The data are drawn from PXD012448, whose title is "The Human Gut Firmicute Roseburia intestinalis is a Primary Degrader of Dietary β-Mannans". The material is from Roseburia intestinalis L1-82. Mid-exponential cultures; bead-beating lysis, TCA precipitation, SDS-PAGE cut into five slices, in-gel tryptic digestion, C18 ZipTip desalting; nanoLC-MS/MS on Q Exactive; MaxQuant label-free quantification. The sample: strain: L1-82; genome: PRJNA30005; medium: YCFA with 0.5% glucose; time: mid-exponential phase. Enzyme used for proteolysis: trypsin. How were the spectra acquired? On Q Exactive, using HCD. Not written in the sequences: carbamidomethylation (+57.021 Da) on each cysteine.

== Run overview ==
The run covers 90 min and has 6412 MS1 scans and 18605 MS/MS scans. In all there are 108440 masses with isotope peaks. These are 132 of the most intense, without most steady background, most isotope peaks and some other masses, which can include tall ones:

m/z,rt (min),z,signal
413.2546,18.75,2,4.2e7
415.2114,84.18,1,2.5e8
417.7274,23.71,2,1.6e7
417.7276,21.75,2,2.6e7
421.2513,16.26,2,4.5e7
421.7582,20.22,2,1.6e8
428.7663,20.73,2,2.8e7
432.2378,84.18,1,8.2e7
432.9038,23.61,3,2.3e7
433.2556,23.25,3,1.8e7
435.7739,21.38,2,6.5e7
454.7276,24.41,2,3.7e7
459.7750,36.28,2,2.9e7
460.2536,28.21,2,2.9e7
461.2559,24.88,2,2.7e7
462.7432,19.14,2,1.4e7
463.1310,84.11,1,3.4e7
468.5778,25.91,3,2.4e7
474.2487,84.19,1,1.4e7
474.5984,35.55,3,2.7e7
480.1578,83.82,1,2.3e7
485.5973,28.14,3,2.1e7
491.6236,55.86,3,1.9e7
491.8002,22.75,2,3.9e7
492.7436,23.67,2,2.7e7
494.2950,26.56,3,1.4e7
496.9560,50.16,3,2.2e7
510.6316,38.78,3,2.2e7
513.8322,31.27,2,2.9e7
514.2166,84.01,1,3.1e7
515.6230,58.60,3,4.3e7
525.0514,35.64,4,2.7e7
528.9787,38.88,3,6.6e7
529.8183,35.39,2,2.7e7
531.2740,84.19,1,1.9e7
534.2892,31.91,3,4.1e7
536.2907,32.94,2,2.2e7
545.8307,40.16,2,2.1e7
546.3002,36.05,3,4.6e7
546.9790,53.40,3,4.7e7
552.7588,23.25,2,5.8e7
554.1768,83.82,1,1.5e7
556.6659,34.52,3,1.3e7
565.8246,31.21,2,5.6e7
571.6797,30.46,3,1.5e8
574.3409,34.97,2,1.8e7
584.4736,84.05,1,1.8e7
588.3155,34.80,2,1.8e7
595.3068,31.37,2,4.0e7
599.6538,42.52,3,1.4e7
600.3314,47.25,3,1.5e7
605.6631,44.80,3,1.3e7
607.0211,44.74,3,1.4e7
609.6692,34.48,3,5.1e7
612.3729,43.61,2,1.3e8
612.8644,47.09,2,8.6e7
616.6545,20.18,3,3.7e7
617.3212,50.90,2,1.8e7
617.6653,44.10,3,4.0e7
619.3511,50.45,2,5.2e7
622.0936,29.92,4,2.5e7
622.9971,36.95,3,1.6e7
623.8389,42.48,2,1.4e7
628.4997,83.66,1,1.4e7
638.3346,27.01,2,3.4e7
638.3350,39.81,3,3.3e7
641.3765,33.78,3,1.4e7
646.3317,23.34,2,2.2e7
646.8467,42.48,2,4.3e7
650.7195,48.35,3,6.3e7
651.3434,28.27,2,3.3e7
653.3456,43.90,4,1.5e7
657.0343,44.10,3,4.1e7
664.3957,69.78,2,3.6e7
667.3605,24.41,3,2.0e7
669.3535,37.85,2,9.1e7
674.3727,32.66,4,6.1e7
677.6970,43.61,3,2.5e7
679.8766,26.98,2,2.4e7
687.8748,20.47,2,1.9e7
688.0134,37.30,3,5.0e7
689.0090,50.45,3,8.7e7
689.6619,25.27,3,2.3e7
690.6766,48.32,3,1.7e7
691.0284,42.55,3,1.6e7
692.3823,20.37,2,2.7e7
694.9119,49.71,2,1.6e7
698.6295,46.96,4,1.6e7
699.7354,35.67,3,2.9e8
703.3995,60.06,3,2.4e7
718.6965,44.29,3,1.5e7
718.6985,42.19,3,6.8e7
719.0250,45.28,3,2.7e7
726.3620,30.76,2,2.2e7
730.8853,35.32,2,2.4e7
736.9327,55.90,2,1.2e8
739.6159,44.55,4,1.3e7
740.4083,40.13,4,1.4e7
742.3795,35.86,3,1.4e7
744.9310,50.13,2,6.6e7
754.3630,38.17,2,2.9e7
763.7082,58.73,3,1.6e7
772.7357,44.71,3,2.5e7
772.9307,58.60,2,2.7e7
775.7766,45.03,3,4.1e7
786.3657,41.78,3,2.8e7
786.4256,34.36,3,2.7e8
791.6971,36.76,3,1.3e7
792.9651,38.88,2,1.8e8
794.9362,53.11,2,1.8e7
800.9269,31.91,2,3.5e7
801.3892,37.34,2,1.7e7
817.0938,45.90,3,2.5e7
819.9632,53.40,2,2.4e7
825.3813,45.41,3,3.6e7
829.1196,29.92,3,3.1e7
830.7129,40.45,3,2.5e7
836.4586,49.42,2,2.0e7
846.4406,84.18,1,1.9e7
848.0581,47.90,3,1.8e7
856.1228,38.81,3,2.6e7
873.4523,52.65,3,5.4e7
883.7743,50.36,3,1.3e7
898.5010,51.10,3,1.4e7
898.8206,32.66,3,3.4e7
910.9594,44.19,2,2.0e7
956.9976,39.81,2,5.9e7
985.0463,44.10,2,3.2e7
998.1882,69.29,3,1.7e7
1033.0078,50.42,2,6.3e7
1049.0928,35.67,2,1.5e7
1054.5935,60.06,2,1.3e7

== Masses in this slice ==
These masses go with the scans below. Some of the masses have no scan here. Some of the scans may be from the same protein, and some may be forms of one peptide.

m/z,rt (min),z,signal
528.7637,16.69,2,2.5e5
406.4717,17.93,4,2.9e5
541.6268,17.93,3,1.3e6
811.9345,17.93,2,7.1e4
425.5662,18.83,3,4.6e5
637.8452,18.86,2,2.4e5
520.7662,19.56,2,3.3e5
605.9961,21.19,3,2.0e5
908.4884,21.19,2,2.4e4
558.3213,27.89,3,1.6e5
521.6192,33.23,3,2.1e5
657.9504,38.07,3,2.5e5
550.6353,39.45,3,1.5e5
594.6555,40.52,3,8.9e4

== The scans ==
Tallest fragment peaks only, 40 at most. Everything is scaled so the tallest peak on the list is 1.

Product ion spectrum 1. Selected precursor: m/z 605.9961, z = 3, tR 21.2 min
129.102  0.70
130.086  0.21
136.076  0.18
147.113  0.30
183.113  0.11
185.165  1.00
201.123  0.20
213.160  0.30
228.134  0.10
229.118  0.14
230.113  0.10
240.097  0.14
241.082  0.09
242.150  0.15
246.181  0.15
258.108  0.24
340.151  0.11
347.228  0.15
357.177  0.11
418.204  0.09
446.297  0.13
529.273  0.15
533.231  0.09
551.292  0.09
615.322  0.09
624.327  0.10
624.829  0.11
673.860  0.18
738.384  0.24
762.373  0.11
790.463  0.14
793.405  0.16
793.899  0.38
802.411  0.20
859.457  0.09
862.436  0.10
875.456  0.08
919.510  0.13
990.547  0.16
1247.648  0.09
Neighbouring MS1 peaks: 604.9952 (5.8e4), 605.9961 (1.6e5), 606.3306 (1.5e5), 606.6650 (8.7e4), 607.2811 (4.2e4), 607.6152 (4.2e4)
Hits:
#1 VLQEVEQAEKTDVTVK [almost certain]
Fragment annotation: 147.113 (y1) | 246.181 (y2) | 347.228 (y3) | 446.297 (y4) | 790.463 (y7) | 919.510 (y8) | 990.547 (y9) | 1247.648 (y11) | 624.327 (y11^2) | 673.860 (y12^2) | 738.384 (y13^2) | 802.411 (y14^2) | 213.160 (b2) | 129.102 (y1-H2O) | 130.086 (y1-NH3) | 551.292 (y10-NH3^2) | 615.322 (y11-H2O^2) | 793.405 (y14-H2O^2) | 793.899 (y14-NH3^2) | 185.165 (a2) | 183.113 (internal VT-H2O) | 201.123 (internal VT) | 229.118 (internal EV) | 230.113 (internal QE-CO) | 240.097 (internal QE-H2O) | 242.150 (internal LQ) | 258.108 (internal QE) | 357.177 (internal QEV) | 624.829 (y11^2 M+1)
Likely interfering peptide: KFTAQVYVLTKDEGGR, charge 3, m/z 604.66; its peaks: 418.204 (y4) | 533.231 (y5) | 762.373 (y7) | 875.456 (y8)

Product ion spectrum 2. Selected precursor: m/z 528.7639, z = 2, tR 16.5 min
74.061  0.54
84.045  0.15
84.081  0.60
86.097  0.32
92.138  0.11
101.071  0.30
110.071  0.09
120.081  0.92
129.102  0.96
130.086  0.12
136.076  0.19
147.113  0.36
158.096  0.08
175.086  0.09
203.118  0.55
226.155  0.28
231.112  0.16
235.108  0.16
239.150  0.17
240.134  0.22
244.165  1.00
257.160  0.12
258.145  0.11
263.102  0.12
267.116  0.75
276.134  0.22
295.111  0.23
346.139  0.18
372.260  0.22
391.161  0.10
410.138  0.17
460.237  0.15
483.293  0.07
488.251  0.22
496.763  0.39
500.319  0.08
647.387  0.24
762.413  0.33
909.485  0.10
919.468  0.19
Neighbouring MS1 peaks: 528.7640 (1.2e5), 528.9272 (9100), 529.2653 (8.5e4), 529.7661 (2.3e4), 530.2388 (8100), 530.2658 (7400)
Hits:
#1 M[Oxidation]FDFQKPK [almost certain]
Fragment annotation: 147.113 (y1) | 244.165 (y2) | 372.260 (y3) | 500.319 (y4) | 647.387 (y5) | 762.413 (y6) | 909.485 (y7) | 295.111 (b2) | 410.138 (b3) | 129.102 (y1-H2O) | 130.086 (y1-NH3) | 226.155 (y2-H2O) | 483.293 (y4-NH3) | 231.112 (b2-CH4SO) | 346.139 (b3-CH4SO) | 267.116 (a2) | 496.763 (precursor-CH4SO^2) | 235.108 (internal FD-CO) | 257.160 (internal QK) | 263.102 (internal FD) | 276.134 (internal FQ) | 391.161 (internal DFQ) | 84.045 (Imm-Q-NH3) | 84.081 (Imm-K-NH3) | 101.071 (Imm-Q) | 120.081 (Imm-F)

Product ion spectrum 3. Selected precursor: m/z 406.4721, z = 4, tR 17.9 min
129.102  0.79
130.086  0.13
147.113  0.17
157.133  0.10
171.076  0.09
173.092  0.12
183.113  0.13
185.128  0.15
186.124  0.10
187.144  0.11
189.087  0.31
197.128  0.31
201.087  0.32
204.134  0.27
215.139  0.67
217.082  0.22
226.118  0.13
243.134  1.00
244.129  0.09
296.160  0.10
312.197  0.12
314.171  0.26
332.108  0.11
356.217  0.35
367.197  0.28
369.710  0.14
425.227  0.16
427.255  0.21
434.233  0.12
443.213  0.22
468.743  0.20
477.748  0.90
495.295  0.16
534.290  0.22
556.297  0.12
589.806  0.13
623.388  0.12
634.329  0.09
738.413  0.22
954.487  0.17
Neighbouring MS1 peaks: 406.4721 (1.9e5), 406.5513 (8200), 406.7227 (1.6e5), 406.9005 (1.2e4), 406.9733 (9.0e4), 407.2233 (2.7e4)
Hits:
#1 IEIAEISEDKKYGK [almost certain]
Fragment annotation: 147.113 (y1) | 204.134 (y2) | 367.197 (y3) | 495.295 (y4) | 623.388 (y5) | 312.197 (y5^2) | 738.413 (y6) | 369.710 (y6^2) | 434.233 (y7^2) | 954.487 (y8) | 477.748 (y8^2) | 534.290 (y9^2) | 634.329 (y11^2) | 243.134 (b2) | 356.217 (b3) | 427.255 (b4) | 556.297 (b5) | 129.102 (y1-H2O) | 130.086 (y1-NH3) | 186.124 (y2-H2O) | 425.227 (y7-H2O^2) | 468.743 (y8-H2O^2) | 589.806 (y10-H2O^2) | 215.139 (a2) | 157.133 (internal IA-CO) | 173.092 (internal AE-CO) | 185.128 (internal IA) | 189.087 (internal SE-CO) | 201.087 (internal AE) | 217.082 (internal SE) | 244.129 (internal DK) | 296.160 (internal EIA-H2O) | 314.171 (internal EIA) | 332.108 (internal SED) | 443.213 (internal EIAE)

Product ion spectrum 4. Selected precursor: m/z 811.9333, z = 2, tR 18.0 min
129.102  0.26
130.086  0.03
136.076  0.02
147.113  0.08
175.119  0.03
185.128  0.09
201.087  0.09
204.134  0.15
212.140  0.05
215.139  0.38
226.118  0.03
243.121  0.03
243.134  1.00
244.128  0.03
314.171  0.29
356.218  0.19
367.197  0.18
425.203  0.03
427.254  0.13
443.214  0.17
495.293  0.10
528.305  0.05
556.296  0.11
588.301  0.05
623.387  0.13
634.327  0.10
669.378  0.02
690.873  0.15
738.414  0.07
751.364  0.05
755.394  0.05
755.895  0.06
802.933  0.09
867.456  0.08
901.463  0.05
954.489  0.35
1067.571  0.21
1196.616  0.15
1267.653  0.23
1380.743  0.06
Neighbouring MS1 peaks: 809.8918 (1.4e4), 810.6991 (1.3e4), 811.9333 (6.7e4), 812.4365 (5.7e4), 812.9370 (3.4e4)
The same neutral mass as scan 3, at another charge and at about the same time. Recurring here: scan 3's y1, y2, y3, y4, y5, y6, y8 and y11^2.
Hits:
#1 IEIAEISEDKKYGK [almost certain]
Fragment annotation: 147.113 (y1) | 204.134 (y2) | 367.197 (y3) | 495.293 (y4) | 623.387 (y5) | 738.414 (y6) | 867.456 (y7) | 954.489 (y8) | 1067.571 (y9) | 1196.616 (y10) | 1267.653 (y11) | 634.327 (y11^2) | 1380.743 (y12) | 690.873 (y12^2) | 755.394 (y13^2) | 243.134 (b2) | 356.218 (b3) | 427.254 (b4) | 556.296 (b5) | 669.378 (b6) | 129.102 (y1-H2O) | 130.086 (y1-NH3) | 215.139 (a2) | 528.305 (a5) | 802.933 (precursor-H2O^2) | 185.128 (internal IA) | 201.087 (internal AE) | 244.128 (internal DK) | 314.171 (internal EIA) | 443.214 (internal EIAE) | 136.076 (Imm-Y) | 755.895 (y13^2 M+1)

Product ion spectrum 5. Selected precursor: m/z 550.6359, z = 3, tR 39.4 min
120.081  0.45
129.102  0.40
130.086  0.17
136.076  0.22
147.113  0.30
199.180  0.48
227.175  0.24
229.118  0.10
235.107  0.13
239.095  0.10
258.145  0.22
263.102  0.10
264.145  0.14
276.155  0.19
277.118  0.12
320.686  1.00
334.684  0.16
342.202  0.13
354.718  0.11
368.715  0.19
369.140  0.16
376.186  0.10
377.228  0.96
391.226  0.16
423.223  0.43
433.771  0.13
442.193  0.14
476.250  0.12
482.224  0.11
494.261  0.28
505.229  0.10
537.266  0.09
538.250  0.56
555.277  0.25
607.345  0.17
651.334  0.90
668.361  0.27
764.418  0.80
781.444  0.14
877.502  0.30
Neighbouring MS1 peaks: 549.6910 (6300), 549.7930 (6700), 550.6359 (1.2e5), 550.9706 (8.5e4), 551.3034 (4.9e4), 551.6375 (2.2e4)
Hits: unknown

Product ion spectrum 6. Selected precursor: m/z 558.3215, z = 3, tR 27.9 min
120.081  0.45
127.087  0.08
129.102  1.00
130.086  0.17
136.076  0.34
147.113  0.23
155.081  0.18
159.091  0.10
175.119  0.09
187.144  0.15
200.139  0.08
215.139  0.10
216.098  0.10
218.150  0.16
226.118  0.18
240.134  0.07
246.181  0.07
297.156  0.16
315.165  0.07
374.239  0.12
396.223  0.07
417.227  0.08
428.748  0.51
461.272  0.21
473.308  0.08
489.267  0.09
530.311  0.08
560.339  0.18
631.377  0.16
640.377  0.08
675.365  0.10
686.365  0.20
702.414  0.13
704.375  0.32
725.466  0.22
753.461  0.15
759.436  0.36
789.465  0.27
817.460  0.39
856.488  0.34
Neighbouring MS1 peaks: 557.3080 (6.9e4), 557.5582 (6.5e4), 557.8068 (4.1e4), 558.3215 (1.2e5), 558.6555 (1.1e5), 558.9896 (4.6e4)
Hits:
#1 RIM[Oxidation]LSSLPGAAVSQVK [almost certain]
Fragment annotation: 147.113 (y1) | 246.181 (y2) | 374.239 (y3) | 461.272 (y4) | 560.339 (y5) | 631.377 (y6) | 702.414 (y7) | 759.436 (y8) | 856.488 (y9) | 428.748 (y9^2) | 417.227 (b3) | 530.311 (b4) | 704.375 (b6) | 817.460 (b7) | 129.102 (y1-H2O) | 130.086 (y1-NH3) | 127.087 (b2-NH3^2) | 640.377 (b6-CH4SO) | 686.365 (b6-H2O) | 753.461 (b7-CH4SO) | 789.465 (a7) | 155.081 (internal PG) | 216.098 (internal SQ) | 226.118 (internal PGA) | 297.156 (internal PGAA) | 315.165 (internal VSQ) | 396.223 (internal PGAAV)

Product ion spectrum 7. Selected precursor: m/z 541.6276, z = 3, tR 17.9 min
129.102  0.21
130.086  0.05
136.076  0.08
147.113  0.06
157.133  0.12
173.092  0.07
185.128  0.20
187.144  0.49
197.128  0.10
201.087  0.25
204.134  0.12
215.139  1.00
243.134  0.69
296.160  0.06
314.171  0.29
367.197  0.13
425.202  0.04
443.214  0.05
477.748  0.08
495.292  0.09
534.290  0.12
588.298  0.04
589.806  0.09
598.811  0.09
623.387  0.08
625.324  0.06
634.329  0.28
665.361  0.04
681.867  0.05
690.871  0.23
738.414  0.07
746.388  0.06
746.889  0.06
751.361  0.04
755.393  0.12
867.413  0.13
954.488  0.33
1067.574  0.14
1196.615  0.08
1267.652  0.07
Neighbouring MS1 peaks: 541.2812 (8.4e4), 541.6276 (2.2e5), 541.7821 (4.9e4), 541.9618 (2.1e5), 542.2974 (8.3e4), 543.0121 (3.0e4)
Same neutral mass as scan 3, in a different charge state and at about the same time. Recurring here: that scan's y3, y4, y5, y6, y8, y8^2, y9^2 and y11^2.
Hits:
#1 IEIAEISEDKKYGK [almost certain]
Fragment annotation: 147.113 (y1) | 204.134 (y2) | 367.197 (y3) | 495.292 (y4) | 623.387 (y5) | 738.414 (y6) | 954.488 (y8) | 477.748 (y8^2) | 1067.574 (y9) | 534.290 (y9^2) | 1196.615 (y10) | 598.811 (y10^2) | 1267.652 (y11) | 634.329 (y11^2) | 690.871 (y12^2) | 755.393 (y13^2) | 243.134 (b2) | 129.102 (y1-H2O) | 130.086 (y1-NH3) | 589.806 (y10-H2O^2) | 625.324 (y11-H2O^2) | 681.867 (y12-H2O^2) | 746.388 (y13-H2O^2) | 215.139 (a2) | 157.133 (internal IA-CO) | 173.092 (internal AE-CO) | 185.128 (internal IA) | 201.087 (internal AE) | 296.160 (internal EIA-H2O) | 314.171 (internal EIA) | 443.214 (internal EIAE) | 136.076 (Imm-Y) | 746.889 (y13-H2O^2 M+1)

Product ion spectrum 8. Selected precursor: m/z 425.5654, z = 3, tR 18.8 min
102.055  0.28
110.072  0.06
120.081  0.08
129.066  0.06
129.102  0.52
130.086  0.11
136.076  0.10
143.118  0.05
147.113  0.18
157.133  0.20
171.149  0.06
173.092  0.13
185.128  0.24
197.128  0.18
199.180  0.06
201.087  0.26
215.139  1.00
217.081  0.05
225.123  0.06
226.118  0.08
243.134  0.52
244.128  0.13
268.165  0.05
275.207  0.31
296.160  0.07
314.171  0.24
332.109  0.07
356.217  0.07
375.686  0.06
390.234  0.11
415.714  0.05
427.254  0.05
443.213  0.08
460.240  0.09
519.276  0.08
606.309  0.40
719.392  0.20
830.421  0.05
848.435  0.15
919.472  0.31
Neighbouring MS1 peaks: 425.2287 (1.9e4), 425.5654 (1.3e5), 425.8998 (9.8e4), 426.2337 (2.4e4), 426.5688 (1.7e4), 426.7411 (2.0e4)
Against scan 4, this peptide measures about 348.18 Da lighter. The peaks in common include that scan's b2, b3, b4 and y1. Moved by the same mass: scan 4's y5 to 275.207 (y2 here), y6 to 390.234 (y3 here), y7 to 519.276 (y4 here), y8 to 606.309 (y5 here), y9 to 719.392 (y6 here).
Hits:
#1 IEIAEISEDKK [almost certain]
Fragment annotation: 147.113 (y1) | 275.207 (y2) | 390.234 (y3) | 519.276 (y4) | 606.309 (y5) | 719.392 (y6) | 848.435 (y7) | 919.472 (y8) | 460.240 (y8^2) | 243.134 (b2) | 356.217 (b3) | 427.254 (b4) | 129.102 (y1-H2O) | 130.086 (y1-NH3) | 830.421 (y7-H2O) | 415.714 (y7-H2O^2) | 225.123 (b2-H2O) | 215.139 (a2) | 157.133 (internal IA-CO) | 173.092 (internal AE-CO) | 185.128 (internal IA) | 201.087 (internal AE) | 217.081 (internal SE) | 244.128 (internal DK) | 296.160 (internal EIA-H2O) | 314.171 (internal EIA) | 332.109 (internal SED) | 443.213 (internal EIAE) | 102.055 (Imm-E)

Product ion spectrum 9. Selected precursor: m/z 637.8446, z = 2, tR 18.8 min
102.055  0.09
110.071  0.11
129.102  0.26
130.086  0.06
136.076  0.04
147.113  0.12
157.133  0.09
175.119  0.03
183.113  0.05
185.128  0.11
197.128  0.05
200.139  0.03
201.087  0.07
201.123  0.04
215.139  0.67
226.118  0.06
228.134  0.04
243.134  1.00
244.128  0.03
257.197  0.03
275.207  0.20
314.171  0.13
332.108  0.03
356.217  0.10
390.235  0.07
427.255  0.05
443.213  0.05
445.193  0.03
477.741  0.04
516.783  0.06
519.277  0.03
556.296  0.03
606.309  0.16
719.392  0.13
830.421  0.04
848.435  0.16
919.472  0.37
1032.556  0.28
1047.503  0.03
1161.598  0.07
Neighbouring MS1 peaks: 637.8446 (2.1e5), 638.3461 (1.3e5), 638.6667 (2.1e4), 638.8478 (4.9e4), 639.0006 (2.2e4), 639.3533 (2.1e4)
The same neutral mass as scan 8, in a different charge state and at about the same time. Shared peaks include that scan's y1, y2, y3, y4, y5, y6, y7 and y8.
Hits:
#1 IEIAEISEDKK [almost certain]
Fragment annotation: 147.113 (y1) | 275.207 (y2) | 390.235 (y3) | 519.277 (y4) | 606.309 (y5) | 719.392 (y6) | 848.435 (y7) | 919.472 (y8) | 1032.556 (y9) | 516.783 (y9^2) | 1161.598 (y10) | 243.134 (b2) | 356.217 (b3) | 427.255 (b4) | 556.296 (b5) | 129.102 (y1-H2O) | 130.086 (y1-NH3) | 257.197 (y2-H2O) | 830.421 (y7-H2O) | 215.139 (a2) | 157.133 (internal IA-CO) | 183.113 (internal IS-H2O) | 185.128 (internal IA) | 201.087 (internal AE) | 201.123 (internal IS) | 244.128 (internal DK) | 314.171 (internal EIA) | 332.108 (internal SED) | 443.213 (internal EIAE) | 445.193 (internal ISED) | 102.055 (Imm-E)

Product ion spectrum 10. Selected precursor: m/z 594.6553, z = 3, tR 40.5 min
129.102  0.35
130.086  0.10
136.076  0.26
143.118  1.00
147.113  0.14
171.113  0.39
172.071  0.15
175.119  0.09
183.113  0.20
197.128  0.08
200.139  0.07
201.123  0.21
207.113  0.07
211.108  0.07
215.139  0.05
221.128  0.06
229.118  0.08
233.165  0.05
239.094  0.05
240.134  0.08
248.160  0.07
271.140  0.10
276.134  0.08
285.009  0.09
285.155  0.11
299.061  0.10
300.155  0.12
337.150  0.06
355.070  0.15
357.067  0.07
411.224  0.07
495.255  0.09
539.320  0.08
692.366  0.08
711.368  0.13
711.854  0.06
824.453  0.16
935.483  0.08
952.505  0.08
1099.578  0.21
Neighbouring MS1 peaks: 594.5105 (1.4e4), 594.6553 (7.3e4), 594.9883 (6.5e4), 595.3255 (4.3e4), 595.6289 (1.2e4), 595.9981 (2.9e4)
Hits:
#1 GIEVGNIFQLGDKYTK [almost certain]
Fragment annotation: 147.113 (y1) | 248.160 (y2) | 411.224 (y3) | 539.320 (y4) | 711.368 (y6) | 824.453 (y7) | 952.505 (y8) | 1099.578 (y9) | 692.366 (y12^2) | 171.113 (b2) | 300.155 (b3) | 129.102 (y1-H2O) | 130.086 (y1-NH3) | 935.483 (y8-NH3) | 143.118 (a2) | 172.071 (internal GN) | 201.123 (internal EV-CO) | 211.108 (internal EV-H2O) | 229.118 (internal EV) | 271.140 (internal VGN) | 276.134 (internal FQ) | 285.155 (internal GNI) | 136.076 (Imm-Y)

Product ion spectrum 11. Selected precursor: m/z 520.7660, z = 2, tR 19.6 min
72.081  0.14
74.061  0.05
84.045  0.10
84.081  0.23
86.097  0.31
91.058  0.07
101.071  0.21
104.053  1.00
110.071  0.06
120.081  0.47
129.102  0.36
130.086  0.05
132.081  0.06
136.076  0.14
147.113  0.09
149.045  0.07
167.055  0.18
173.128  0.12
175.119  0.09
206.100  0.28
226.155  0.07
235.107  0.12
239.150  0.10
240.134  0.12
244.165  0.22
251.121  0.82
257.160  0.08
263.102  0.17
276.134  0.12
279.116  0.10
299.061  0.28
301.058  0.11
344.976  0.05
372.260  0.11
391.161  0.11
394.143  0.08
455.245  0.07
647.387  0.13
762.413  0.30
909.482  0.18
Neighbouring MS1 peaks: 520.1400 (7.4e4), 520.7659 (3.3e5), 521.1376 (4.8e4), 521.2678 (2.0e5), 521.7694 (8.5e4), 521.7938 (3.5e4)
Compared with scan 2, this peptide measures about 16.00 Da lighter. Shared peaks include scan 2's y1, y2, y3, y5, y6 and y7. Shifted by that mass: scan 2's b2 to 279.116, b3 to 394.143.
Hits:
#1 MFDFQKPK [almost certain]
Fragment annotation: 147.113 (y1) | 244.165 (y2) | 372.260 (y3) | 647.387 (y5) | 762.413 (y6) | 909.482 (y7) | 455.245 (y7^2) | 279.116 (b2) | 394.143 (b3) | 129.102 (y1-H2O) | 130.086 (y1-NH3) | 226.155 (y2-H2O) | 251.121 (a2) | 235.107 (internal FD-CO) | 257.160 (internal QK) | 263.102 (internal FD) | 276.134 (internal FQ) | 391.161 (internal DFQ) | 84.045 (Imm-Q-NH3) | 84.081 (Imm-K-NH3) | 101.071 (Imm-Q) | 104.053 (Imm-M) | 120.081 (Imm-F)

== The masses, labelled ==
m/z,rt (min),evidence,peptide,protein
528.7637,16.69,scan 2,M[Oxidation]FDFQKPK,rpoA
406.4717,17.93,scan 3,IEIAEISEDKKYGK,rpoA
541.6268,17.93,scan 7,IEIAEISEDKKYGK,rpoA
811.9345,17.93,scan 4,IEIAEISEDKKYGK,rpoA
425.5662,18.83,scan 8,IEIAEISEDKK,rpoA
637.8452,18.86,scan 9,IEIAEISEDKK,rpoA
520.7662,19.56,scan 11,MFDFQKPK,rpoA
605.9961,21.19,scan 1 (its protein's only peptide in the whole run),VLQEVEQAEKTDVTVK,Type IV pilus assembly protein PilZ (C7GBT6) (rests on one peptide)
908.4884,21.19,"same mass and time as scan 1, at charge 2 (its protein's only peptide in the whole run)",VLQEVEQAEKTDVTVK,Type IV pilus assembly protein PilZ (C7GBT6) (rests on one peptide)
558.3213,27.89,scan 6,RIM[Oxidation]LSSLPGAAVSQVK,rpoA
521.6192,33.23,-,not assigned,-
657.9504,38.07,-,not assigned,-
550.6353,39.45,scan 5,not assigned,-
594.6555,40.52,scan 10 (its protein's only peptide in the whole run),GIEVGNIFQLGDKYTK,Proline--tRNA ligase (A0AAQ2UCN3) (rests on one peptide)

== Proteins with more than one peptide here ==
- Scans 2, 3, 4, 6, 7, 8, 9 and 11: 4 peptides of DNA-directed RNA polymerase subunit alpha (rpoA, C7GCX5). These scans cover residues 1-22 and 42-57 of its 319 residues.